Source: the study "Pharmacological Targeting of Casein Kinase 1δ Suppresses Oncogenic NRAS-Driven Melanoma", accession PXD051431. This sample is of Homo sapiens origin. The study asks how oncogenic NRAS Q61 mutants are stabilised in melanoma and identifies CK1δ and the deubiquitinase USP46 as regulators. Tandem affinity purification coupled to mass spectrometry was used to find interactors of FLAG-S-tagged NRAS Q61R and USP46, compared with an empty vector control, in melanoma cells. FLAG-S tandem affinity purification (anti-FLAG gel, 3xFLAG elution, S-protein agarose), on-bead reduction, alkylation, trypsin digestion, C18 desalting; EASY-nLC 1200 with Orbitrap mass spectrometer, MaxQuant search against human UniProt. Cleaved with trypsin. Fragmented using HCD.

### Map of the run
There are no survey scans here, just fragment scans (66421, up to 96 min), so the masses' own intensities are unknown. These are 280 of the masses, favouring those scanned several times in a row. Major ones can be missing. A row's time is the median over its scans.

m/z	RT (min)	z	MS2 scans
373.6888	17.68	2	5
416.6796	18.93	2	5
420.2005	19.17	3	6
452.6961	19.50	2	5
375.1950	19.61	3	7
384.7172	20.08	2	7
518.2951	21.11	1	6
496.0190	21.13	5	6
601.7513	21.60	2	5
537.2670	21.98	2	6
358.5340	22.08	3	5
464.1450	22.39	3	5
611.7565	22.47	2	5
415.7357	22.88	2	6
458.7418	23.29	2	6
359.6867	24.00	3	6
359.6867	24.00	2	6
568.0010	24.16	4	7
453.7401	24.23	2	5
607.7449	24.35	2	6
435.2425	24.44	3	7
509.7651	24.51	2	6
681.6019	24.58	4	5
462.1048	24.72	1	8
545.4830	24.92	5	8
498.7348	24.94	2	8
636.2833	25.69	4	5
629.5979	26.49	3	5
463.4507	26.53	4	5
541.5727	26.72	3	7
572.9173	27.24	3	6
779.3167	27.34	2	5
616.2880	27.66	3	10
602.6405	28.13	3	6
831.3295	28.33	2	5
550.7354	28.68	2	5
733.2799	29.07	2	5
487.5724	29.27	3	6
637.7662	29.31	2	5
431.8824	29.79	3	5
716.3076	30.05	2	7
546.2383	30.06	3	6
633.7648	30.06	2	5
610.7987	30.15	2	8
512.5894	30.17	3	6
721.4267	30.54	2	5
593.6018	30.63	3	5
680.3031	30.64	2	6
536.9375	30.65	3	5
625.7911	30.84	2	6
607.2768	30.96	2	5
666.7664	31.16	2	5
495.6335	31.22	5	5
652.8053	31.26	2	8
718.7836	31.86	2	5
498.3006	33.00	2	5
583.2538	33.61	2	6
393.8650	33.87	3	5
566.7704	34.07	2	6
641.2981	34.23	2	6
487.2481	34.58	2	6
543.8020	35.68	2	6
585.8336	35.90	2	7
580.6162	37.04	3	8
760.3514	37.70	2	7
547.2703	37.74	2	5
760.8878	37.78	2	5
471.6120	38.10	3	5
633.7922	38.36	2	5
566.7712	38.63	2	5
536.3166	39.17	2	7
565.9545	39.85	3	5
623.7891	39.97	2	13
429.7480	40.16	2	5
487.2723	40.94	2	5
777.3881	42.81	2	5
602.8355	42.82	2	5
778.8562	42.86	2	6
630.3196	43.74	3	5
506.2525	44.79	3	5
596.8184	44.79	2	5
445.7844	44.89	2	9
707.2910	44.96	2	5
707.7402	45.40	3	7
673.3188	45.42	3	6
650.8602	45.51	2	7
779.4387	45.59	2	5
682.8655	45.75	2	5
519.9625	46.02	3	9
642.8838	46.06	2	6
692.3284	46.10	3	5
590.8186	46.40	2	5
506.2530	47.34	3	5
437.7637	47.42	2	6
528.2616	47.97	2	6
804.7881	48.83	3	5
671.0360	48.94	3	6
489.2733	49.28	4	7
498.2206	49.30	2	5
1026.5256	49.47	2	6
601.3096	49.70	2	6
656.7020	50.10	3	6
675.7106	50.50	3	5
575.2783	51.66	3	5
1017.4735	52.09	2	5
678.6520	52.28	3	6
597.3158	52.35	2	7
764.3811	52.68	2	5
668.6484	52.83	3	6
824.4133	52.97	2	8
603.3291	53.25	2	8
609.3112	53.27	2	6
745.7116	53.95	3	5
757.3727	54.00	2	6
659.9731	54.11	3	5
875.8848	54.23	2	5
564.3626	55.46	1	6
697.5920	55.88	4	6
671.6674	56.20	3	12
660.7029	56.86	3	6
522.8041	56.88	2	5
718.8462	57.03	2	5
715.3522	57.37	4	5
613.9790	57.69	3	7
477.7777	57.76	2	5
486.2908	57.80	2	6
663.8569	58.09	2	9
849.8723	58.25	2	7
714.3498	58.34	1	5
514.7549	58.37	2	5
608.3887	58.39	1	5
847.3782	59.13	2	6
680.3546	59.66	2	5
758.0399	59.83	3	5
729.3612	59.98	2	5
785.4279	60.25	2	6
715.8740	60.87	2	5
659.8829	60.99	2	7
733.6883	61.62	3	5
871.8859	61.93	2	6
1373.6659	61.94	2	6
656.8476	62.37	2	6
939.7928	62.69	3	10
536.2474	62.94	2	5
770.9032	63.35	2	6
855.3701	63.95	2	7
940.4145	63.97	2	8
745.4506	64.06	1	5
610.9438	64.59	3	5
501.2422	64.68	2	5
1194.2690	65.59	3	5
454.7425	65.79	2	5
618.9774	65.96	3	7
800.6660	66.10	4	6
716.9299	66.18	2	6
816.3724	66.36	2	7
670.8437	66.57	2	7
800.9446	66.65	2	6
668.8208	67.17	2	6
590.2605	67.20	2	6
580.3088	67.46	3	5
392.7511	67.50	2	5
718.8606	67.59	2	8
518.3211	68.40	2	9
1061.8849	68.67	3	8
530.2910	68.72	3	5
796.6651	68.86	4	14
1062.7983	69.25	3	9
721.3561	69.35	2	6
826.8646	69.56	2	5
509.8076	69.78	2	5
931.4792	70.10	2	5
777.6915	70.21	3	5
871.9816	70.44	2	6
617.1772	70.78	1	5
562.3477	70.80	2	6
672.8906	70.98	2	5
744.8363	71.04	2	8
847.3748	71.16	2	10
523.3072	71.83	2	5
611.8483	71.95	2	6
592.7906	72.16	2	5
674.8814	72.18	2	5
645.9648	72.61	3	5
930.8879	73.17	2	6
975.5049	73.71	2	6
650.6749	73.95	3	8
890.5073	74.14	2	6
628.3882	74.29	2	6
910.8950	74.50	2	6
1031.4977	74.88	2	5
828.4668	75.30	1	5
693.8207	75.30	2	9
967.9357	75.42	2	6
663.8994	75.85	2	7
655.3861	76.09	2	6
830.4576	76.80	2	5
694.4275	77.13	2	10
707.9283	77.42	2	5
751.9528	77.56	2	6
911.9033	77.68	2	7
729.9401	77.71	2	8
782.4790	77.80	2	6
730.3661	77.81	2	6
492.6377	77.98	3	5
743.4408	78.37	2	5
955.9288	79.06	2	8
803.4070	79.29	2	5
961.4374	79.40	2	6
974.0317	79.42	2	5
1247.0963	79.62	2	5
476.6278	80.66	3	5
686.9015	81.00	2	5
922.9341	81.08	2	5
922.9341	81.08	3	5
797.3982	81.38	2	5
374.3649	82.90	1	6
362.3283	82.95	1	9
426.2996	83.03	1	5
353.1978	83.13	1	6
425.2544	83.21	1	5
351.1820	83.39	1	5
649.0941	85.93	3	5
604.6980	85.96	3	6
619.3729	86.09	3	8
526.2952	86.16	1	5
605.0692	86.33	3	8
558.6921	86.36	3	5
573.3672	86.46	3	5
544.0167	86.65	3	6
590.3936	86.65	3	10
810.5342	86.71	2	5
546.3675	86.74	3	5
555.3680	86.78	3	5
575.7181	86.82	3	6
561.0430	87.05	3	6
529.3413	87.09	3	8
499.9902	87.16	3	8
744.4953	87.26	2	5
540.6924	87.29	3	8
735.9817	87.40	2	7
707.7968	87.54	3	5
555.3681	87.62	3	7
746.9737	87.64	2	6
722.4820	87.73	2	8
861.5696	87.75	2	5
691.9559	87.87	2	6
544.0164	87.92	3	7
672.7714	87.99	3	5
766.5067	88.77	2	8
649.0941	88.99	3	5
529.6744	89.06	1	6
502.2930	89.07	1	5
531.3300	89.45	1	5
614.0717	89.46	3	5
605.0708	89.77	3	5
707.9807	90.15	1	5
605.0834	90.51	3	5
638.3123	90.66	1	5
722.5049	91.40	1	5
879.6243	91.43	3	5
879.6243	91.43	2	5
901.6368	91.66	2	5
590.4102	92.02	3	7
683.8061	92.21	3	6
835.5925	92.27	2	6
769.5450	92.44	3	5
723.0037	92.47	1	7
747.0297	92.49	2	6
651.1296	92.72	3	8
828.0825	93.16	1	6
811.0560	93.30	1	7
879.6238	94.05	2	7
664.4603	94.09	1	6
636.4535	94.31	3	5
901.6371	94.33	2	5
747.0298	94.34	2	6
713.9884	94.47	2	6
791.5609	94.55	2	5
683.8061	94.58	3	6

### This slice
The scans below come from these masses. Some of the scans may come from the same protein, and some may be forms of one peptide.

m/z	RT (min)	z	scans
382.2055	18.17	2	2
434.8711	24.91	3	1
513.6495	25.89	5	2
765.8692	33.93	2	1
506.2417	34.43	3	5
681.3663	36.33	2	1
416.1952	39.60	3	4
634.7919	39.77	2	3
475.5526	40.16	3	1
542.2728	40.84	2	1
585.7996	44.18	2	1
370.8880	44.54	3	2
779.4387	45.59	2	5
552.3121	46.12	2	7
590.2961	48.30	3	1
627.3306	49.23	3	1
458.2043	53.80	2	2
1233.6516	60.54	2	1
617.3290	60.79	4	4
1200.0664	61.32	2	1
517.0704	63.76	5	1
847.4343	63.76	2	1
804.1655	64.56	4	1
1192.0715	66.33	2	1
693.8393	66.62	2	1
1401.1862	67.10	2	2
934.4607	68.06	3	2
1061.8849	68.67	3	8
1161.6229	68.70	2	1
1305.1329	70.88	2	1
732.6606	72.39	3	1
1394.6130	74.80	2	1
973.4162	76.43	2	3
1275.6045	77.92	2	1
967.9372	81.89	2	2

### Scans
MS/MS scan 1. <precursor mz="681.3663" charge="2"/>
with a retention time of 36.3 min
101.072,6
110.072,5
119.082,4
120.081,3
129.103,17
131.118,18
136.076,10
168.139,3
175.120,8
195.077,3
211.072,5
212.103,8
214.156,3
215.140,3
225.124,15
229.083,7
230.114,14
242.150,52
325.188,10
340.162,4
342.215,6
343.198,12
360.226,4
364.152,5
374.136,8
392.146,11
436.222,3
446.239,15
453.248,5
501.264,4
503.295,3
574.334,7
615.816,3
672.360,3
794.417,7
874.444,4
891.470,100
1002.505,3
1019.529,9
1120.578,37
Likeliest peptide: IQTQPGYANTLR (prob. 0.99)
Source protein: Solute carrier family 25 member 3 (SLC25A3, Q00325)
Ions assigned:
101.07 immonium Q
136.08 immonium Y
175.12 y1
212.10 int. QT-H2O
214.16 a2
215.14 int. TL
225.12 b2-NH3
230.11 int. QT
242.15 b2
325.19 b3-H2O
343.20 b3
446.24 y8++
453.25 b4-H2O
501.26 y9-H2O++
503.30 y4
574.33 y5
615.82 y11-H2O++
672.36 precursor-H2O++
794.42 y7
874.44 y8-NH3
891.47 y8
1002.51 y9-NH3
1019.53 y9
1120.58 y10

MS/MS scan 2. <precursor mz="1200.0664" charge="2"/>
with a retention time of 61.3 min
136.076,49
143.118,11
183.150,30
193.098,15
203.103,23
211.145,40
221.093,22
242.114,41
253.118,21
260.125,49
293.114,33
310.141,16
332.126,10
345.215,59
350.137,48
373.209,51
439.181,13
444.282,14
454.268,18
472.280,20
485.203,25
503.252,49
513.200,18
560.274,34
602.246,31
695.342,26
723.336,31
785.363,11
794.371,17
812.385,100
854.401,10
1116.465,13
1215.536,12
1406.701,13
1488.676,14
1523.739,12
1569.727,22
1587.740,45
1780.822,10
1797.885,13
Likeliest peptide: TTGIVM[Oxidation]DSGDGVTHTVPIYEGYA (prob. 0.99)
Source protein: Actin, cytoplasmic 2 (ACTG1, P63261) (or a close relative)
Ions assigned:
136.08 immonium Y
183.15 int. PI-CO
193.10 int. GY-CO
203.10 b2
211.15 int. PI
221.09 int. GY
242.11 b3-H2O
253.12 y2
260.13 b3
293.11 int. YE
310.14 y3
332.13 int. YEG-H2O
345.22 a4
350.14 int. YEG
373.21 b4
439.18 y4
444.28 a5
454.27 b5-H2O
472.28 b5
503.25 int. PIYE
513.20 int. YEGY
560.27 int. PIYEG
602.25 y5
723.34 int. PIYEGY
785.36 b16-H2O++
794.37 b16++
812.39 y7
1406.70 y13
1488.68 b15
1523.74 b16-CH4SO
1569.73 b16-H2O
1587.74 b16
1780.82 y17
1797.89 b18

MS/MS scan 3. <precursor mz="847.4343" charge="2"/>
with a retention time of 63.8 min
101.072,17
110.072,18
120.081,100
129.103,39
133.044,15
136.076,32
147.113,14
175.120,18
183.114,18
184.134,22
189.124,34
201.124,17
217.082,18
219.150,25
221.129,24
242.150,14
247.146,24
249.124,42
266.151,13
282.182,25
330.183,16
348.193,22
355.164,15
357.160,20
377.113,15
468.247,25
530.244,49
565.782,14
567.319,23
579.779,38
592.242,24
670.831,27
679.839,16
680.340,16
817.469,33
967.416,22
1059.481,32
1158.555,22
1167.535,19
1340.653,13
Likeliest peptide: SEC[Carbamidomethyl]SKPEQLVVTFVA (prob. 0.99)
Source protein: Solute carrier family 25 member 3 (SLC25A3, Q00325)
Ions assigned:
101.07 immonium Q
120.08 immonium F
133.04 immonium C(cam)
189.12 y2
217.08 b2
330.18 int. VTF-H2O
348.19 int. VTF
355.16 int. PEQ
377.11 b3
468.25 int. PEQL
530.24 b9++
567.32 int. PEQLV
579.78 b10++
592.24 b5
670.83 b12-H2O++
679.84 b12++
680.34 b12++ iso1
1059.48 b9
1158.56 b10
1340.65 b12-H2O

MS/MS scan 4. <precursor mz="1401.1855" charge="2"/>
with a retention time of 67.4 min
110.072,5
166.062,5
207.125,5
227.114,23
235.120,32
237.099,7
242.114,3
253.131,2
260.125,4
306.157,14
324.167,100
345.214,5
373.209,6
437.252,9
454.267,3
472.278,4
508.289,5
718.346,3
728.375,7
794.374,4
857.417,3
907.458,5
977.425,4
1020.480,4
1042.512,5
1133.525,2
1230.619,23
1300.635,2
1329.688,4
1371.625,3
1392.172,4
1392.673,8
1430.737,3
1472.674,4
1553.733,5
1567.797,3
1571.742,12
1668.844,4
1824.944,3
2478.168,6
Relative to scan 2, this peptide measures about 402.24 Da heavier. Shared peaks include scan 2's b3, b4 and b5.
Likeliest peptide: TTGIVMDSGDGVTHTVPIYEGYALPHA (prob. 0.99)
Source protein: Actin, cytoplasmic 2 (ACTG1, P63261) (or a close relative)
Ions assigned:
110.07 immonium H
207.13 int. PH-CO
227.11 y2
235.12 int. PH
242.11 b3-H2O
260.13 b3
306.16 y3-H2O
324.17 y3
345.21 a4
373.21 b4
437.25 y4
454.27 b5-H2O
472.28 b5
508.29 y5
718.35 b7
728.38 y7
857.42 y8
977.43 b10
1020.48 y9
1042.51 y20++
1133.53 b12
1230.62 y11
1329.69 y12
1371.63 b14
1392.17 precursor-H2O++
1392.67 precursor-NH3++
1430.74 y13
1472.67 b15
1553.73 b16-H2O
1567.80 y14
1571.74 b16
1668.84 y15
1824.94 y17

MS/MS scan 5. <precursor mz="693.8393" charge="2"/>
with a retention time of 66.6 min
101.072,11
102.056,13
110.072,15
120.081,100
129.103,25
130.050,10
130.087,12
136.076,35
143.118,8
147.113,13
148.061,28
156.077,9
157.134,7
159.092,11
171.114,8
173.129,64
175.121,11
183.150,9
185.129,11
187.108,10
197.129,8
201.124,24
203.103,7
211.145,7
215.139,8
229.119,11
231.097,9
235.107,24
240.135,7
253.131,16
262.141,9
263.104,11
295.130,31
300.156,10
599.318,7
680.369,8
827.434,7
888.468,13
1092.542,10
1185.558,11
Likeliest peptide: EKLC[Carbamidomethyl]YVALDFE (prob. 0.35); or other (prob. 0.65)
Source protein: Actin, cytoplasmic 2 (ACTG1, P63261) (or a close relative), if the peptide is right
Ions assigned:
102.06 a1
120.08 immonium F
130.05 y1-H2O
136.08 immonium Y
148.06 y1
240.14 b2-H2O
295.13 y2
300.16 int. ALD
1092.54 b9

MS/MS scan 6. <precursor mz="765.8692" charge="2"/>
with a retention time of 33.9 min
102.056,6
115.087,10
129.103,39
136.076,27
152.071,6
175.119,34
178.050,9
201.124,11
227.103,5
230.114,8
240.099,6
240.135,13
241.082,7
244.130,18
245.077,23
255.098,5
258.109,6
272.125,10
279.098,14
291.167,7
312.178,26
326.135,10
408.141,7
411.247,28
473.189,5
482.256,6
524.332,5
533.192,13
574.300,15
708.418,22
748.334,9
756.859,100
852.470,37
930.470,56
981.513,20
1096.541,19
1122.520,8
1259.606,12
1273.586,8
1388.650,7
Likeliest peptide: QE[Methyl]YDESGPSIVHR (prob. 0.80); or other (prob. 0.20)
Source protein: Actin, cytoplasmic 2 (ACTG1, P63261) (or a close relative), if the peptide is right
Ions assigned:
102.06 immonium E
136.08 immonium Y
175.12 y1
201.12 int. SI
244.13 a2
245.08 int. DE
255.10 b2-NH3
272.13 b2
279.10 int. YD
312.18 y2
408.14 int. YDE
411.25 y3
482.26 y9-H2O++
524.33 y4
533.19 b4-NH3
708.42 y6
756.86 precursor-H2O++
852.47 y8
981.51 y9
1096.54 y10
1259.61 y11

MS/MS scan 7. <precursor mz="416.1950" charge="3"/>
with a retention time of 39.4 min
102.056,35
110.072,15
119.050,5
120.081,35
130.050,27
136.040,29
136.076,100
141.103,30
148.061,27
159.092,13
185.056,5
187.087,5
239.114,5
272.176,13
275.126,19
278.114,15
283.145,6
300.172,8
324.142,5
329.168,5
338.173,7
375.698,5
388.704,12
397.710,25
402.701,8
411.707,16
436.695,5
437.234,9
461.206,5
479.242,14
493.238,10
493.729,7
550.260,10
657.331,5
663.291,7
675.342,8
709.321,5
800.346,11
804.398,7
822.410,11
Likeliest peptide: IWHHTFYNE (prob. 0.99)
Source protein: Actin, cytoplasmic 2 (ACTG1, P63261) (or a close relative)
Ions assigned:
102.06 immonium E
110.07 immonium H
120.08 immonium F
130.05 y1-H2O
136.08 immonium Y
148.06 y1
159.09 immonium W
239.11 int. HT
272.18 a2
275.13 int. HH
278.11 int. YN
300.17 b2
329.17 b5-H2O++
338.17 b5++
402.70 b6-H2O++
411.71 b6++
437.23 b3
461.21 int. WHH
493.24 b7++
550.26 b8++
657.33 b5-H2O
675.34 b5
804.40 b6-H2O
822.41 b6

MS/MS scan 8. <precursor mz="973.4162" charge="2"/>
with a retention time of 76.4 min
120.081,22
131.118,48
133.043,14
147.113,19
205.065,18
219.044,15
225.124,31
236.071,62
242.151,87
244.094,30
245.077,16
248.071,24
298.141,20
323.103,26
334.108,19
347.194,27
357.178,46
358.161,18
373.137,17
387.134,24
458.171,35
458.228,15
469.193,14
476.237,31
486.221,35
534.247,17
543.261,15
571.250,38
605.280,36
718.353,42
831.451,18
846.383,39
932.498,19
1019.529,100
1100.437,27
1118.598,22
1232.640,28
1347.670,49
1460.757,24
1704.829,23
Likeliest peptide: C[Carbamidomethyl]PEALFQPSFLGM[Oxidation]ESC[Carbamidomethyl]G (prob. 0.90)
Source protein: Actin, cytoplasmic 2 (ACTG1, P63261) (or a close relative)
Ions assigned:
120.08 immonium F
133.04 a1
236.07 y2
298.14 int. PEA
323.10 y3
334.11 int. GM[Oxidation]E
387.13 b3
458.17 b4
543.26 a5
571.25 b5
846.38 b7
1100.44 y10

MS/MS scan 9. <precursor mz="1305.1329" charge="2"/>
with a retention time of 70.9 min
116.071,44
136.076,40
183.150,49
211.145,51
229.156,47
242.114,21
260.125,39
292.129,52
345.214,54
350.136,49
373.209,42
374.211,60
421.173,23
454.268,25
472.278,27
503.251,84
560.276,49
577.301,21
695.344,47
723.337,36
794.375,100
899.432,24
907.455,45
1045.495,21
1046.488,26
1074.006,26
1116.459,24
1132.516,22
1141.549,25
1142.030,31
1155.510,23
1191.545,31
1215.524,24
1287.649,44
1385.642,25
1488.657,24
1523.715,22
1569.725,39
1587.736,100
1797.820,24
Against scan 2, this peptide measures about 210.13 Da heavier. The peaks in common include scan 2's b3, b4, b5, b15, b16 and b16++.
Likeliest peptide: TTGIVM[Oxidation]DSGDGVTHTVPIYEGYALP (prob. 0.90)
Source protein: Actin, cytoplasmic 2 (ACTG1, P63261) (or a close relative)
Ions assigned:
116.07 y1
136.08 immonium Y
211.15 y2-H2O
229.16 y2
242.11 b3-H2O
260.13 b3
292.13 int. GYA
345.21 a4
350.14 int. YEG
373.21 b4
374.21 int. PIY
421.17 int. EGYA
454.27 b5-H2O
472.28 b5
503.25 int. PIYE
560.28 int. PIYEG
723.34 int. PIYEGY
794.38 b16++
907.46 y8-H2O
1045.50 b20++
1074.01 b21++
1488.66 b15
1569.73 b16-H2O
1587.74 b16

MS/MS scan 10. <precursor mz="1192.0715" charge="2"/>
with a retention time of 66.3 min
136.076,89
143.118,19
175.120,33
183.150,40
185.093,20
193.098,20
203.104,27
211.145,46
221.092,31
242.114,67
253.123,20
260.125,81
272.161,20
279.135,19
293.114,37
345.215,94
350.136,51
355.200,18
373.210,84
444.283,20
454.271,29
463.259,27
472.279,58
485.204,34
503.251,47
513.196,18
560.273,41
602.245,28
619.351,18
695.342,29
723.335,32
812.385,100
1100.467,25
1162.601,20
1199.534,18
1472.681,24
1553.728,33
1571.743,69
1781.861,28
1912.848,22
Against scan 2, the neutral mass is about 15.99 Da lighter. Shared peaks include scan 2's b2, b3, b4, b5, y2, y5 and y7. Moved by the same mass: that scan's b15 to 1472.68, b16 to 1571.74.
Likeliest peptide: TTGIVMDSGDGVTHTVPIYEGYA (prob. 0.90)
Source protein: Actin, cytoplasmic 2 (ACTG1, P63261) (or a close relative)
Ions assigned:
136.08 immonium Y
183.15 int. PI-CO
185.09 b2-H2O
193.10 int. GY-CO
203.10 b2
211.15 int. PI
221.09 int. GY
242.11 b3-H2O
253.12 y2
260.13 b3
272.16 int. TGI
293.11 int. YE
345.22 a4
350.14 int. YEG
355.20 b4-H2O
373.21 b4
444.28 a5
454.27 b5-H2O
472.28 b5
503.25 int. PIYE
513.20 int. YEGY
560.27 int. PIYEG
602.25 y5
723.34 int. PIYEGY
812.39 y7
1472.68 b15
1553.73 b16-H2O
1571.74 b16

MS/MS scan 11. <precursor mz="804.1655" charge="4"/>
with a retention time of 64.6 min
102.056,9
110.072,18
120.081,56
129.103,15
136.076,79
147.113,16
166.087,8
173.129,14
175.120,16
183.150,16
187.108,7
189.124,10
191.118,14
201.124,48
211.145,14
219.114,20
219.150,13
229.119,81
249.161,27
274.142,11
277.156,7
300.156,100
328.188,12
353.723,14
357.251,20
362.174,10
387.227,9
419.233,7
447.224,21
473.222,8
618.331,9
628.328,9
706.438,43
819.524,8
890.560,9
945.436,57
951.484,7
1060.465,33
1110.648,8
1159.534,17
Likeliest peptide: unidentified

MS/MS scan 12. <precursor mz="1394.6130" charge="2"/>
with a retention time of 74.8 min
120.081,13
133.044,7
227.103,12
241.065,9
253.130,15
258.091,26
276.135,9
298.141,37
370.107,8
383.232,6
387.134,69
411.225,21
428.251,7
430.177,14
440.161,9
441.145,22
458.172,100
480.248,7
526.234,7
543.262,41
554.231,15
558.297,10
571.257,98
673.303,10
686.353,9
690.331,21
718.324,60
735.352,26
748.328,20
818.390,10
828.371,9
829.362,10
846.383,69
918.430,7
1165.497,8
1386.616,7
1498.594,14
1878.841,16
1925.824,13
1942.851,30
Relative to scan 8, this peptide measures about 842.39 Da heavier. Shared peaks include scan 8's b3, b4, b5 and b7. Shifted by that mass: that scan's y3 to 1165.50 (y10 here), y10 to 1942.85 (y17 here).
Likeliest peptide: C[Carbamidomethyl]PEALFQPSFLGM[Oxidation]ESC[Carbamidomethyl]GIHETTFN (prob. 0.90)
Source protein: Actin, cytoplasmic 2 (ACTG1, P63261) (or a close relative)
Ions assigned:
120.08 immonium F
133.04 a1
227.10 int. PE
258.09 b2
276.14 int. FQ
298.14 int. PEA
387.13 b3
411.23 int. PEAL
430.18 a4
440.16 b4-H2O
458.17 b4
543.26 a5
558.30 int. PEALF
571.26 b5
686.35 int. PEALFQ
690.33 a6
718.32 b6
748.33 y6
818.39 a7
828.37 b7-H2O
829.36 b7-NH3
846.38 b7
918.43 y8
1165.50 y10
1498.59 y13
1878.84 y17-CH4SO
1925.82 y17-NH3
1942.85 y17

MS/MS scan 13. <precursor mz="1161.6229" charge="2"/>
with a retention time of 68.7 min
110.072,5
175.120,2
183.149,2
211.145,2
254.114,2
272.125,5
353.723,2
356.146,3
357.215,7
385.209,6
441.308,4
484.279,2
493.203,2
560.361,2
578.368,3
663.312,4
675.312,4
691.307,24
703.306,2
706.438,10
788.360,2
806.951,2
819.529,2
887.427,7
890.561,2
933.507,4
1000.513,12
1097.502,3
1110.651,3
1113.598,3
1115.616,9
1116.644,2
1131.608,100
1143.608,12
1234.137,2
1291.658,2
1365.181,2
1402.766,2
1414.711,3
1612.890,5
Likeliest peptide: DGVTHTVPIYEGYALPHAILR (prob. 0.90)
Source protein: Actin, cytoplasmic 2 (ACTG1, P63261) (or a close relative)
Ions assigned:
110.07 immonium H
175.12 y1
254.11 b3-H2O
272.13 b3
706.44 y6
806.95 y14++
819.53 y7
890.56 y8
1110.65 y10
1402.77 y12
1612.89 y14

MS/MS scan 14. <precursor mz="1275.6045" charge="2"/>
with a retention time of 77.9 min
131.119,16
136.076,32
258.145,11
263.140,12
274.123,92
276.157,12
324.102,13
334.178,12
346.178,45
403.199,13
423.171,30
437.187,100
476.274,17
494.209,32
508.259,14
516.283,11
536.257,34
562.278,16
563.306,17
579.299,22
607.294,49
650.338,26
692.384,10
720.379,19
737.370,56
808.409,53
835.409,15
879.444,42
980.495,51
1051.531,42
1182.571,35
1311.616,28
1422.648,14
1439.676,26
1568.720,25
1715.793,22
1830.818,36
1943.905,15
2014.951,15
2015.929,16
Likeliest peptide: LC[Carbamidomethyl]YVALDFEQEMATAASSSSLEK (prob. 0.99)
Source protein: Actin, cytoplasmic 2 (ACTG1, P63261) (or a close relative)
Ions assigned:
136.08 immonium Y
258.15 y2-H2O
263.14 int. YV
274.12 b2
276.16 y2
324.10 int. C[Carbamidomethyl]Y
334.18 int. YVA
423.17 int. C[Carbamidomethyl]YV
437.19 b3
476.27 y4
494.21 int. C[Carbamidomethyl]YVA
508.26 a4
536.26 b4
563.31 y5
579.30 a5
607.29 b5
650.34 y6
692.38 a6
720.38 b6
737.37 y7
808.41 y8
835.41 b7
879.44 y9
980.50 y10
1051.53 y11
1182.57 y12
1311.62 y13
1422.65 y14-NH3
1439.68 y14
1568.72 y15
1715.79 y16
1830.82 y17
1943.91 y18
2014.95 y19

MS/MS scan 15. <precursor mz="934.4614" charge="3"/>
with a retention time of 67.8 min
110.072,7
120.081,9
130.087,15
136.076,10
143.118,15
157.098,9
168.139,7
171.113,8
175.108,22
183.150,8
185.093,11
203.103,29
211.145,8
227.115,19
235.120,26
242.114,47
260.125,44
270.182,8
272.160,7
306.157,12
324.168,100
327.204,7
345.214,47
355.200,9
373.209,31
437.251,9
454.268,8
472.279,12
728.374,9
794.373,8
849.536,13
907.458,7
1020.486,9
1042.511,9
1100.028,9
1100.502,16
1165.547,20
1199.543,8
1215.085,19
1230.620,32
Same neutral mass as scan 4, in a different charge state and at about the same time. Recurring here: scan 4's b5, y2, y3, y4, y7, y9, y11 and y20++.
Likeliest peptide: TTGIVMDSGDGVTHTVPIYEGYALPHA (prob. 0.90)
Source protein: Actin, cytoplasmic 2 (ACTG1, P63261) (or a close relative)
Ions assigned:
110.07 immonium H
136.08 immonium Y
143.12 int. GI-CO
157.10 int. GV
171.11 int. GI
175.11 a2
183.15 int. PI-CO
185.09 b2-H2O
203.10 b2
211.15 int. PI
227.12 y2
235.12 int. PH
242.11 b3-H2O
260.13 b3
270.18 int. GIV
272.16 int. TGI
306.16 y3-H2O
324.17 y3
345.21 a4
355.20 b4-H2O
373.21 b4
437.25 y4
454.27 b5-H2O
472.28 b5
728.37 y7
1020.49 y9
1042.51 y20++
1100.03 y21++
1165.55 y22++
1215.09 y23++
1230.62 y11

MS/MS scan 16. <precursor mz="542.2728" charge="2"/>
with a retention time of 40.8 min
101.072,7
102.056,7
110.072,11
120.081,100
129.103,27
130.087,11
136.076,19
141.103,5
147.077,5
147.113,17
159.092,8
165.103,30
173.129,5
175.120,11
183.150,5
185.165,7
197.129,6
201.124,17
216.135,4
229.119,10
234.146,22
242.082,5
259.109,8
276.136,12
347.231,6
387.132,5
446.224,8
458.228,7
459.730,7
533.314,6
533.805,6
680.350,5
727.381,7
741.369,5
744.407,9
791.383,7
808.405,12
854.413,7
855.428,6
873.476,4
Likeliest peptide: FQQM[Oxidation]WISK (prob. 0.99)
Source protein: Actin, cytoplasmic 2 (ACTG1, P63261) (or a close relative)
Ions assigned:
101.07 immonium Q
120.08 immonium F
129.10 y1-H2O
130.09 y1-NH3
147.11 y1
159.09 immonium W
173.13 int. IS-CO
201.12 int. IS
216.14 y2-H2O
234.15 y2
259.11 b2-NH3
276.14 b2
347.23 y3
459.73 y7-H2O++
533.31 y4
680.35 y5
744.41 y6-CH4SO
791.38 y6-NH3
808.41 y6

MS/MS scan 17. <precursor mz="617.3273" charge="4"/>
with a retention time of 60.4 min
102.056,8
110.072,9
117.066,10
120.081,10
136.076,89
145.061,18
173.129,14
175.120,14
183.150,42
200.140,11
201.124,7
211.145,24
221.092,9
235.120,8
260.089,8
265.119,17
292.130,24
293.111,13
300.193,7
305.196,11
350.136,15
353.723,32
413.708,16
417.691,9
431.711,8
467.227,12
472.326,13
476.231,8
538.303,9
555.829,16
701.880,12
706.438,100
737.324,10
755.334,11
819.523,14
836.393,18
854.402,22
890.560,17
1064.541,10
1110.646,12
Relative to scan 13, the neutral mass is about 144.05 Da heavier. The peaks in common include scan 13's y1, y6, y7, y8 and y10.
Likeliest peptide: SGDGVTHTVPIYEGYALPHAILR (prob. 0.99)
Source protein: Actin, cytoplasmic 2 (ACTG1, P63261) (or a close relative)
Ions assigned:
102.06 immonium E
110.07 immonium H
117.07 a2
136.08 immonium Y
145.06 b2
173.13 int. VT-CO
175.12 y1
183.15 int. PI-CO
201.12 int. VT
211.15 int. PI
221.09 int. GY
235.12 int. PH
260.09 b3
292.13 int. GYA
305.20 y5++
350.14 int. YEG
353.72 y6++
467.23 b10-H2O++
472.33 y4
476.23 b10++
538.30 y14+++
555.83 y10++
701.88 y12++
706.44 y6
737.32 b8-H2O
755.33 b8
819.52 y7
836.39 b9-H2O
854.40 b9
890.56 y8
1064.54 b11
1110.65 y10

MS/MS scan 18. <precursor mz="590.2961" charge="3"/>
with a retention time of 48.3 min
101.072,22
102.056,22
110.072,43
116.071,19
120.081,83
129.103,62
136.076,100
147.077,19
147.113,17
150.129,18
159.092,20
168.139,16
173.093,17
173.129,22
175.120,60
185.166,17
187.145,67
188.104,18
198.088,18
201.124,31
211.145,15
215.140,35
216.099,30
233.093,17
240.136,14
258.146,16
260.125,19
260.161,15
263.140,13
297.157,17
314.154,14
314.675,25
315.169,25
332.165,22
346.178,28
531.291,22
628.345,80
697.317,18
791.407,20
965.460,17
Likeliest peptide: NTVLSGGTTM[Oxidation]YPGIADR (prob. 0.90)
Source protein: Actin, cytoplasmic 2 (ACTG1, P63261) (or a close relative)
Ions assigned:
136.08 immonium Y
175.12 y1
188.10 a2
198.09 b2-H2O
216.10 b2
240.14 int. LSG-H2O
258.15 int. LSG
260.13 int. GTT
297.16 b3-H2O
314.68 y6++
315.17 b3
531.29 y5
628.35 y6
791.41 y7

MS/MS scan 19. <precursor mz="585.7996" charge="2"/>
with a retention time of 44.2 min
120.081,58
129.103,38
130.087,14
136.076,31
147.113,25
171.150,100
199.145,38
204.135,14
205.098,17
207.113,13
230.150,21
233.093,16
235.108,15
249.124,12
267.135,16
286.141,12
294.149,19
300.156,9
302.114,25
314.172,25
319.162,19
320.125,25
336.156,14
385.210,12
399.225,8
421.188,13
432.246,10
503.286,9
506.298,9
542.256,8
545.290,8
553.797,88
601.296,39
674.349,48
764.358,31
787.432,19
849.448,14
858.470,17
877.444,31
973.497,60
Likeliest peptide: RDLTDYLM[Oxidation]K (prob. 0.99)
Source protein: Actin, cytoplasmic 2 (ACTG1, P63261) (or a close relative)
Ions assigned:
129.10 y1-H2O
130.09 y1-NH3
136.08 immonium Y
147.11 y1
230.15 y2-CH4SO
294.15 y2
506.30 y4-CH4SO
553.80 precursor-CH4SO++
601.30 b5
764.36 b6
849.45 a7
877.44 b7

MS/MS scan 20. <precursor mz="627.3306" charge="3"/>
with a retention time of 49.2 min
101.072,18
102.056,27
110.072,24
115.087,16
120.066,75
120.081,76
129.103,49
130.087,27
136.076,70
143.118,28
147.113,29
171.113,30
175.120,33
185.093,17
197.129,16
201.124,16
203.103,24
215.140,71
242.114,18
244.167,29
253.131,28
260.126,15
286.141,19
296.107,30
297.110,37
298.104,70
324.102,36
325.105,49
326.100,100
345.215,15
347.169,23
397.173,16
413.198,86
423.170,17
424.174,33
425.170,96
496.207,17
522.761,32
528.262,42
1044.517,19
Likeliest peptide: unassigned

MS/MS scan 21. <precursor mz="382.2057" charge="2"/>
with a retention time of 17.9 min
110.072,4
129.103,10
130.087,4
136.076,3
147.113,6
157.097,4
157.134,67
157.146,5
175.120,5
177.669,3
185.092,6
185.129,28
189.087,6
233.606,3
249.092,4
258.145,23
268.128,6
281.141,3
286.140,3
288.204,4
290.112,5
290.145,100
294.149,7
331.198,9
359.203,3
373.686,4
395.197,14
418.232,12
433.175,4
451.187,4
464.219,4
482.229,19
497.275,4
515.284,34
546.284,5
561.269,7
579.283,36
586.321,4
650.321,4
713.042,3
Likeliest peptide: LAPSTM[Oxidation]K (prob. 0.99)
Source protein: Actin, cytoplasmic 2 (ACTG1, P63261) (or a close relative)
Ions assigned:
129.10 y1-H2O
130.09 y1-NH3
147.11 y1
157.10 int. PS-CO
157.13 a2
185.09 int. PS
185.13 b2
189.09 int. ST
249.09 int. TM[Oxidation]
258.15 y5-CH4SO++
268.13 int. PST-H2O
281.14 y5-H2O++
286.14 int. PST
290.15 y5++
294.15 y2
331.20 y3-CH4SO
395.20 y3
418.23 y4-CH4SO
433.18 int. PSTM[Oxidation]
464.22 y4-H2O
482.23 y4
515.28 y5-CH4SO
561.27 y5-H2O
579.28 y5
586.32 y6-CH4SO
650.32 y6

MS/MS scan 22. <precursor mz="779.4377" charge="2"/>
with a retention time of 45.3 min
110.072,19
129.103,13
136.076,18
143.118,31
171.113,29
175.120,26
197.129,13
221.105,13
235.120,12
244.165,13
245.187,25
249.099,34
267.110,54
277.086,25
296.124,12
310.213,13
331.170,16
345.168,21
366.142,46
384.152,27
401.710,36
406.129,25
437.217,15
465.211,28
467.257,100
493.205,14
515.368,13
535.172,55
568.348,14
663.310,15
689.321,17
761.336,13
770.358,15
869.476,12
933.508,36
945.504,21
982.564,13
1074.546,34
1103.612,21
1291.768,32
Likeliest peptide: EHPVLLTEAPLNPK (prob. 0.85); or other (prob. 0.15)
Source protein: Actin, cytoplasmic 2 (ACTG1, P63261) (or a close relative)
Ions assigned:
110.07 immonium H
129.10 y1-H2O
244.17 y2
249.10 b2-H2O
267.11 b2
568.35 y5
869.48 y8
982.56 y9
1291.77 y12

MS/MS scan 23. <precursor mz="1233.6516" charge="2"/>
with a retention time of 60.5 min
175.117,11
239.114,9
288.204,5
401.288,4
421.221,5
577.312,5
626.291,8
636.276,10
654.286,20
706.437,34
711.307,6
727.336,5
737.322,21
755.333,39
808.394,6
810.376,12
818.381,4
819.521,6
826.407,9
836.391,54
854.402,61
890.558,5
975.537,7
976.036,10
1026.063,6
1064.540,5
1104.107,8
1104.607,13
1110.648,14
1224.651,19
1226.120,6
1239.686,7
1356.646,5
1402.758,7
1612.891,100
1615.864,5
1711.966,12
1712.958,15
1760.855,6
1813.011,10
The same neutral mass as scan 17, at another charge and at about the same time. Recurring here: scan 17's b8, b9, b11, y1, y6, y7, y8 and y10.
Likeliest peptide: SGDGVTHTVPIYEGYALPHAILR (prob. 0.99)
Source protein: Actin, cytoplasmic 2 (ACTG1, P63261) (or a close relative)
Ions assigned:
175.12 y1
239.11 int. TH
288.20 y2
401.29 y3
626.29 a7
636.28 b7-H2O
654.29 b7
706.44 y6
727.34 a8
737.32 b8-H2O
755.33 b8
819.52 y7
826.41 a9
836.39 b9-H2O
854.40 b9
890.56 y8
975.54 y17++
976.04 y17++ iso1
1026.06 y18++
1064.54 b11
1104.11 y20++
1104.61 y20++ iso1
1110.65 y10
1224.65 precursor-H2O++
1239.69 y11
1356.65 b13
1402.76 y12
1612.89 y14
1711.97 y15
1712.96 y15 iso1
1760.86 b17
1813.01 y16

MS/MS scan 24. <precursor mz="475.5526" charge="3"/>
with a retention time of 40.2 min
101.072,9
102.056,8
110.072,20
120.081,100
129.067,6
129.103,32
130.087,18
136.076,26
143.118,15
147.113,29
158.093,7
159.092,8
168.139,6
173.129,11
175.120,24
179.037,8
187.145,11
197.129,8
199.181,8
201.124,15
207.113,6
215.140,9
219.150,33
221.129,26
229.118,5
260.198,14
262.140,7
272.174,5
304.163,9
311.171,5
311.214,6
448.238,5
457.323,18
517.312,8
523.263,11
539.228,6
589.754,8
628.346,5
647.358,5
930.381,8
Likeliest peptide: FVTFDDHDSVDK (prob. 0.99)
Source protein: Heterogeneous nuclear ribonucleoprotein A1 (HNRNPA1, P09651) (or a close relative)
Ions assigned:
110.07 immonium H
120.08 immonium F
129.10 y1-H2O
130.09 y1-NH3
147.11 y1
173.13 int. VT-CO
201.12 int. VT
219.15 a2
262.14 y2
448.24 y4
539.23 y9++
589.75 y10++
930.38 y8

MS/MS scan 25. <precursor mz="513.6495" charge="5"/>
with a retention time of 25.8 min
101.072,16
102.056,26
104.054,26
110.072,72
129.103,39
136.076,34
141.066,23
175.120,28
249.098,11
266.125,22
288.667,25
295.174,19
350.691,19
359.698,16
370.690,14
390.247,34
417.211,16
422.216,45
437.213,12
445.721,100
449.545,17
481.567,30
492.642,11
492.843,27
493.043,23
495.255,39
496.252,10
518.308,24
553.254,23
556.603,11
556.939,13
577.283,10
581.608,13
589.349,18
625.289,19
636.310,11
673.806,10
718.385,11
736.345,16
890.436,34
Likeliest peptide: no peptide assigned

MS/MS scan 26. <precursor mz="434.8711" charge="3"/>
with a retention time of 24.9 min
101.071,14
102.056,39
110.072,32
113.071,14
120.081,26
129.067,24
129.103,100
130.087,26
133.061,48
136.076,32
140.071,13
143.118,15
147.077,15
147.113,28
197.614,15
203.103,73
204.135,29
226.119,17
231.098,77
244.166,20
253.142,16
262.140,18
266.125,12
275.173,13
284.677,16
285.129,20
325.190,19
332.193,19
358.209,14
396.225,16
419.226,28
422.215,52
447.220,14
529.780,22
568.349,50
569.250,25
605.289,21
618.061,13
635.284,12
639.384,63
Likeliest peptide: HQGVM[Oxidation]VGMGQKD (prob. 0.99)
Source protein: Actin, cytoplasmic 2 (ACTG1, P63261) (or a close relative)
Ions assigned:
101.07 immonium Q
110.07 immonium H
262.14 y2
266.13 b2
285.13 b5++
422.22 b4
447.22 y4
569.25 b5
635.28 y6

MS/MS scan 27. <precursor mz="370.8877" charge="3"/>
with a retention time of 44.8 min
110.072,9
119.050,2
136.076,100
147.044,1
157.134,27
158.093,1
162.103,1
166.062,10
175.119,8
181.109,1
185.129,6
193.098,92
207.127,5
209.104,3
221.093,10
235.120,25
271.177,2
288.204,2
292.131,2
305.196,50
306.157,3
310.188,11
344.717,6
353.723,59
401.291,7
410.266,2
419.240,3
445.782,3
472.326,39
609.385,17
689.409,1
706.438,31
Against scan 13, the neutral mass is about 1211.59 Da lighter. The peaks in common include that scan's y1 and y6. Shifted by that mass: scan 13's y14 to 401.29 (y3 here).
Likeliest peptide: GYALPHAILR (prob. 0.99)
Source protein: Actin, cytoplasmic 2 (ACTG1, P63261) (or a close relative)
Ions assigned:
110.07 immonium H
136.08 immonium Y
157.13 int. AL-CO
158.09 y1-NH3
175.12 y1
181.11 int. HA-CO
185.13 int. AL
193.10 a2
207.13 int. PH-CO
209.10 int. HA
221.09 b2
235.12 int. PH
271.18 y2-NH3
288.20 y2
292.13 b3
305.20 y5++
306.16 int. PHA
353.72 y6++
401.29 y3
410.27 y7++
419.24 int. ALPH
445.78 y8++
472.33 y4
609.39 y5
689.41 y6-NH3
706.44 y6

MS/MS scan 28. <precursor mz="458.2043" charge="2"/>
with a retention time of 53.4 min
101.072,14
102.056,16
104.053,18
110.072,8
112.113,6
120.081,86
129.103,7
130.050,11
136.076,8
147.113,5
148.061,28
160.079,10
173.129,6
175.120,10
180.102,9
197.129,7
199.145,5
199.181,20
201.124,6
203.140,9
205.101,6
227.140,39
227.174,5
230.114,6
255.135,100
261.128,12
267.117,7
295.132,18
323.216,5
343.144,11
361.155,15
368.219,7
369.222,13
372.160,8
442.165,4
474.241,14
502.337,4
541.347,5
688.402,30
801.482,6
Likeliest peptide: MTQIM[Oxidation]FE (prob. 0.98)
Source protein: Actin, cytoplasmic 2 (ACTG1, P63261) (or a close relative)
Ions assigned:
101.07 immonium Q
102.06 immonium E
104.05 immonium M
120.08 immonium F
130.05 y1-H2O
148.06 y1
205.10 a2
295.13 y2
343.14 b3-H2O
361.16 b3
442.17 y3
474.24 b4

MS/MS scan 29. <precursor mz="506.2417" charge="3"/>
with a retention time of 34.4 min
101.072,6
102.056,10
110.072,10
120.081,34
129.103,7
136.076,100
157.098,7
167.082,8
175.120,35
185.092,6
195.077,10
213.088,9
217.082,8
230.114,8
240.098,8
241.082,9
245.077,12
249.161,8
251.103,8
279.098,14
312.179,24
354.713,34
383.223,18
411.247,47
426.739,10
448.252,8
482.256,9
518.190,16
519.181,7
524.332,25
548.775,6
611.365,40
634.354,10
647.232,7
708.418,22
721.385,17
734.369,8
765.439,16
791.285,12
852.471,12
Likeliest peptide: QEYDESGPSIVHR (prob. 0.99)
Source protein: Actin, cytoplasmic 2 (ACTG1, P63261) (or a close relative)
Ions assigned:
101.07 a1
102.06 immonium E
110.07 immonium H
136.08 immonium Y
157.10 int. PS-CO
167.08 int. PS-H2O
175.12 y1
185.09 int. PS
217.08 int. ES
230.11 a2
240.10 b2-H2O
241.08 b2-NH3
245.08 int. DE
251.10 int. YD-CO
279.10 int. YD
312.18 y2
354.71 y6++
383.22 y7++
411.25 y3
426.74 y8++
482.26 y9-H2O++
518.19 b4-H2O
524.33 y4
548.78 y10++
611.37 y5
647.23 b5-H2O
708.42 y6
765.44 y7
791.29 b7-H2O
852.47 y8

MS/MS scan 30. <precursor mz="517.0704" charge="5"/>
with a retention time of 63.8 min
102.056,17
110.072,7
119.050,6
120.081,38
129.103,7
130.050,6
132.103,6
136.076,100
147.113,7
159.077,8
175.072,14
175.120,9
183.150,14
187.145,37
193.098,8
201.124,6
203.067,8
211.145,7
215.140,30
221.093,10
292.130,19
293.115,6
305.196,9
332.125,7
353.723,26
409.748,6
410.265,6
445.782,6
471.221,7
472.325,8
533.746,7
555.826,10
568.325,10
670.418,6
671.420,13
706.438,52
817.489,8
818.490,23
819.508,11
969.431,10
Compared with scan 23, this peptide measures about 115.03 Da heavier. Shared peaks include that scan's y1 and y6. Shifted by that mass: that scan's b9 to 969.43 (b10 here).
Likeliest peptide: DSGDGVTHTVPIYEGYALPHAILR (prob. 0.90)
Source protein: Actin, cytoplasmic 2 (ACTG1, P63261) (or a close relative)
Ions assigned:
102.06 immonium E
110.07 immonium H
136.08 immonium Y
175.07 a2
175.12 y1
183.15 int. PI-CO
193.10 int. GY-CO
201.12 int. VT
203.07 b2
211.15 int. PI
221.09 int. GY
292.13 int. GYA
293.12 int. YE
305.20 y5++
353.72 y6++
410.27 y7++
445.78 y8++
472.33 y4
533.75 b11++
555.83 y10++
706.44 y6
969.43 b10

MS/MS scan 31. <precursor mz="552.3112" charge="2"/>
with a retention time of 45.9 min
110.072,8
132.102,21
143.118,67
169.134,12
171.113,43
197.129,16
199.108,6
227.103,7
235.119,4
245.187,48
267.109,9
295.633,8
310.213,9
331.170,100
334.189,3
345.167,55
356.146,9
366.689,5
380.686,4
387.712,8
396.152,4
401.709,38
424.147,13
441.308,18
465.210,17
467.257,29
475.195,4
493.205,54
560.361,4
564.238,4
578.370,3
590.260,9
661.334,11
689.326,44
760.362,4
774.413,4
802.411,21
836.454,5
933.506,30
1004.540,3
Likeliest peptide: VAPEEHPVLL (prob. 0.99)
Source protein: Actin, cytoplasmic 2 (ACTG1, P63261) (or a close relative)
Ions assigned:
110.07 immonium H
132.10 y1
143.12 a2
171.11 b2
245.19 y2
310.21 int. PVL
334.19 int. HPV
356.15 int. PEE
380.69 b7++
396.15 int. EEH
441.31 y4
467.26 y8++
493.21 int. PEEH
578.37 y5
590.26 int. PEEHP
689.33 int. PEEHPV
760.36 b7
836.45 y7
933.51 y8
1004.54 y9

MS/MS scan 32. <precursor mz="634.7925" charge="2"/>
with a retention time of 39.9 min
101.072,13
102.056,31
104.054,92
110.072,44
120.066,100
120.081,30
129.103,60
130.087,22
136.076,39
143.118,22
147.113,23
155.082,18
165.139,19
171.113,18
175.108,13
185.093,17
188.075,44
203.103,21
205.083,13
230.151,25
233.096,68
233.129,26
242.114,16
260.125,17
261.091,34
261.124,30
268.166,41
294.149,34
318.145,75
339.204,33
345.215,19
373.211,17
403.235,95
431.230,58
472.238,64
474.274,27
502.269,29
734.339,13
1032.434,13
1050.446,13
Compared with scan 2, the neutral mass is about 1130.55 Da lighter. Recurring here: that scan's b2, b3 and b4.
Likeliest peptide: TTGIVM[Oxidation]DSGDGVT (prob. 0.99)
Source protein: Actin, cytoplasmic 2 (ACTG1, P63261) (or a close relative)
Ions assigned:
102.06 y1-H2O
104.05 immonium M
120.07 y1
175.11 a2
185.09 b2-H2O
203.10 b2
242.11 b3-H2O
260.13 b3
345.22 a4
373.21 b4
734.34 b7
1032.43 b11-H2O
1050.45 b11

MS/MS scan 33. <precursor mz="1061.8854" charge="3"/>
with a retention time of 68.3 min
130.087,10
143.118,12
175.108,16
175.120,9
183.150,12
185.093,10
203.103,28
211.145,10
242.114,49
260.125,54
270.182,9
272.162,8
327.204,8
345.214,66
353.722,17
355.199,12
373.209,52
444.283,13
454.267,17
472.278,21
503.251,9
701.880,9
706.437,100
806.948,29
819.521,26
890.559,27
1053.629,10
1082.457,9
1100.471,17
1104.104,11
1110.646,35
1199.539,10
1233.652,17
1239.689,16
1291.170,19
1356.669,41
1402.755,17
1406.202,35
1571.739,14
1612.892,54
Against scan 15, the neutral mass is about 382.27 Da heavier. The peaks in common include scan 15's b2, b3, b4 and b5. Moved by the same mass: scan 15's y3 to 706.44 (y6 here), y4 to 819.52 (y7 here), y7 to 1110.65 (y10 here), y9 to 1402.76 (y12 here), y11 to 1612.89 (y14 here).
Likeliest peptide: TTGIVMDSGDGVTHTVPIYEGYALPHAILR (prob. 0.99)
Source protein: Actin, cytoplasmic 2 (ACTG1, P63261) (or a close relative)
Ions assigned:
175.11 a2
175.12 y1
183.15 int. PI-CO
185.09 b2-H2O
203.10 b2
211.15 int. PI
242.11 b3-H2O
260.13 b3
270.18 int. GIV
272.16 int. TGI
345.21 a4
353.72 y6++
355.20 b4-H2O
373.21 b4
444.28 a5
454.27 b5-H2O
472.28 b5
503.25 int. PIYE
701.88 y12++
706.44 y6
806.95 y14++
819.52 y7
890.56 y8
1053.63 y9
1104.10 y20++
1110.65 y10
1233.65 y23++
1239.69 y11
1291.17 y24++
1402.76 y12
1406.20 y26++
1571.74 b16
1612.89 y14

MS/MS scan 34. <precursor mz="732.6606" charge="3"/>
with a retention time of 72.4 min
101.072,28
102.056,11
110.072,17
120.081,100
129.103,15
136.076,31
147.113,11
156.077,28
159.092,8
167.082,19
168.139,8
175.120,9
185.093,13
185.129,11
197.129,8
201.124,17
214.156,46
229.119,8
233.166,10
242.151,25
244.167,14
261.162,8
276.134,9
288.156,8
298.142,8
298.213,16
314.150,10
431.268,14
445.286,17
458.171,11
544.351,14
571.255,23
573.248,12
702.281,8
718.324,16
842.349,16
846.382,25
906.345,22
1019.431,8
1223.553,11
Relative to scan 8, the neutral mass is about 250.14 Da heavier. Shared peaks include that scan's b4, b5 and b7. Shifted by that mass: scan 8's y3 to 573.25 (y5 here).
Likeliest peptide: C[Carbamidomethyl]PEALFQPSFLGM[Oxidation]ESC[Carbamidomethyl]GIH (prob. 0.99)
Source protein: Actin, cytoplasmic 2 (ACTG1, P63261) (or a close relative)
Ions assigned:
101.07 immonium Q
102.06 immonium E
110.07 immonium H
120.08 immonium F
156.08 y1
298.14 int. PEA
458.17 b4
571.26 b5
573.25 y5
718.32 b6
842.35 y8-CH4SO
846.38 b7
906.35 y8
1019.43 y9

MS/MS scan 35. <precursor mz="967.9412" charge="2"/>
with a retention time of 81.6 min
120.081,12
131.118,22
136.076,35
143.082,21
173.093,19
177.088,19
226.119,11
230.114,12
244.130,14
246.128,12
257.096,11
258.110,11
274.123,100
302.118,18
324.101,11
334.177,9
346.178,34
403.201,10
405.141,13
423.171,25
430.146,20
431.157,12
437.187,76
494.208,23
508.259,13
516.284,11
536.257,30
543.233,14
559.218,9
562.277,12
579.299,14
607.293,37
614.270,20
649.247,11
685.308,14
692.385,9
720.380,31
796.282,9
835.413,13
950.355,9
Compared with scan 14, this peptide measures about 615.33 Da lighter. The peaks in common include scan 14's b2, b3, b4, b5 and b6.
Likeliest peptide: LC[Carbamidomethyl]YVALDFEQEM[Oxidation]ATAAS (prob. 0.85); or other (prob. 0.15)
Source protein: Actin, cytoplasmic 2 (ACTG1, P63261) (or a close relative)
Ions assigned:
120.08 immonium F
136.08 immonium Y
143.08 int. AA
173.09 int. AT
177.09 y2
226.12 int. ATA-H2O
230.11 y3-H2O
244.13 int. ATA
246.13 a2
258.11 int. EQ
274.12 b2
324.10 int. C[Carbamidomethyl]Y
334.18 int. YVA
423.17 int. C[Carbamidomethyl]YV
437.19 b3
494.21 int. C[Carbamidomethyl]YVA
508.26 a4
536.26 b4
579.30 a5
607.29 b5
692.39 a6
720.38 b6

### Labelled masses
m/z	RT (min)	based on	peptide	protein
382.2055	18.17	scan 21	LAPSTM[Oxidation]K	ACTG1 (or a close relative)
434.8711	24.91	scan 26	HQGVM[Oxidation]VGMGQKD	ACTG1 (or a close relative)
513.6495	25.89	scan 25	unknown	-
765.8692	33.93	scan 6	QE[Methyl]YDESGPSIVHR (uncertain)	ACTG1 (or a close relative), if the peptide is right
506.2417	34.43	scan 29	QEYDESGPSIVHR	ACTG1 (or a close relative)
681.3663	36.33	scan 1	IQTQPGYANTLR	SLC25A3
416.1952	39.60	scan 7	IWHHTFYNE	ACTG1 (or a close relative)
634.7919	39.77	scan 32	TTGIVM[Oxidation]DSGDGVT	ACTG1 (or a close relative)
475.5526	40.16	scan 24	FVTFDDHDSVDK	HNRNPA1 (or a close relative)
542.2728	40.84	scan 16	FQQM[Oxidation]WISK	ACTG1 (or a close relative)
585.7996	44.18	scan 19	RDLTDYLM[Oxidation]K	ACTG1 (or a close relative)
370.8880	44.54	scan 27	GYALPHAILR	ACTG1 (or a close relative)
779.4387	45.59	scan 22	EHPVLLTEAPLNPK	ACTG1 (or a close relative)
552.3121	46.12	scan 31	VAPEEHPVLL	ACTG1 (or a close relative)
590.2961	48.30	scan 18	NTVLSGGTTM[Oxidation]YPGIADR	ACTG1 (or a close relative)
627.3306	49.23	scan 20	unknown	-
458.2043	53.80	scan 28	MTQIM[Oxidation]FE	ACTG1 (or a close relative)
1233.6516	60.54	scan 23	SGDGVTHTVPIYEGYALPHAILR	ACTG1 (or a close relative)
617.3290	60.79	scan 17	SGDGVTHTVPIYEGYALPHAILR	ACTG1 (or a close relative)
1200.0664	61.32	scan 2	TTGIVM[Oxidation]DSGDGVTHTVPIYEGYA	ACTG1 (or a close relative)
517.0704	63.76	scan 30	DSGDGVTHTVPIYEGYALPHAILR	ACTG1 (or a close relative)
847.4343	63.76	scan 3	SEC[Carbamidomethyl]SKPEQLVVTFVA	SLC25A3
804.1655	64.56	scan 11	unknown	-
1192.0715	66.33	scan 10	TTGIVMDSGDGVTHTVPIYEGYA	ACTG1 (or a close relative)
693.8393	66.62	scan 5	EKLC[Carbamidomethyl]YVALDFE (only a guess)	ACTG1 (or a close relative), if the peptide is right
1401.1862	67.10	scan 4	TTGIVMDSGDGVTHTVPIYEGYALPHA	ACTG1 (or a close relative)
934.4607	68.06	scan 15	TTGIVMDSGDGVTHTVPIYEGYALPHA	ACTG1 (or a close relative)
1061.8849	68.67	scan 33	TTGIVMDSGDGVTHTVPIYEGYALPHAILR	ACTG1 (or a close relative)
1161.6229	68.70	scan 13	DGVTHTVPIYEGYALPHAILR	ACTG1 (or a close relative)
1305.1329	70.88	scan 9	TTGIVM[Oxidation]DSGDGVTHTVPIYEGYALP	ACTG1 (or a close relative)
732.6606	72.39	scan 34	C[Carbamidomethyl]PEALFQPSFLGM[Oxidation]ESC[Carbamidomethyl]GIH	ACTG1 (or a close relative)
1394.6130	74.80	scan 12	C[Carbamidomethyl]PEALFQPSFLGM[Oxidation]ESC[Carbamidomethyl]GIHETTFN	ACTG1 (or a close relative)
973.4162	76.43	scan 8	C[Carbamidomethyl]PEALFQPSFLGM[Oxidation]ESC[Carbamidomethyl]G	ACTG1 (or a close relative)
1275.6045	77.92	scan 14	LC[Carbamidomethyl]YVALDFEQEMATAASSSSLEK	ACTG1 (or a close relative)
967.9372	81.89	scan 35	LC[Carbamidomethyl]YVALDFEQEM[Oxidation]ATAAS	ACTG1 (or a close relative)

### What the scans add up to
- Scans 1 and 3: 2 peptides of Solute carrier family 25 member 3 (SLC25A3, Q00325). These scans cover residues 190-201 and 255-269 of its 362 residues.
- Scans 2, 4, 7, 8, 9, 10, 12, 13, 14, 15, 16, 17, 18, 19, 21, 22, 23, 26, 27, 28, 29, 30, 31, 32, 33, 34 and 35: 24 peptides of Actin, cytoplasmic 2 (ACTG1, P63261). These scans cover residues 40-51, 85-93, 96-113, 119-125, 148-177, 183-191, 216-238, 257-280, 296-312, 320-326 and 352-372 of its 375 residues. Each could also come from a close relative. Scans 5 and 6 may belong here too.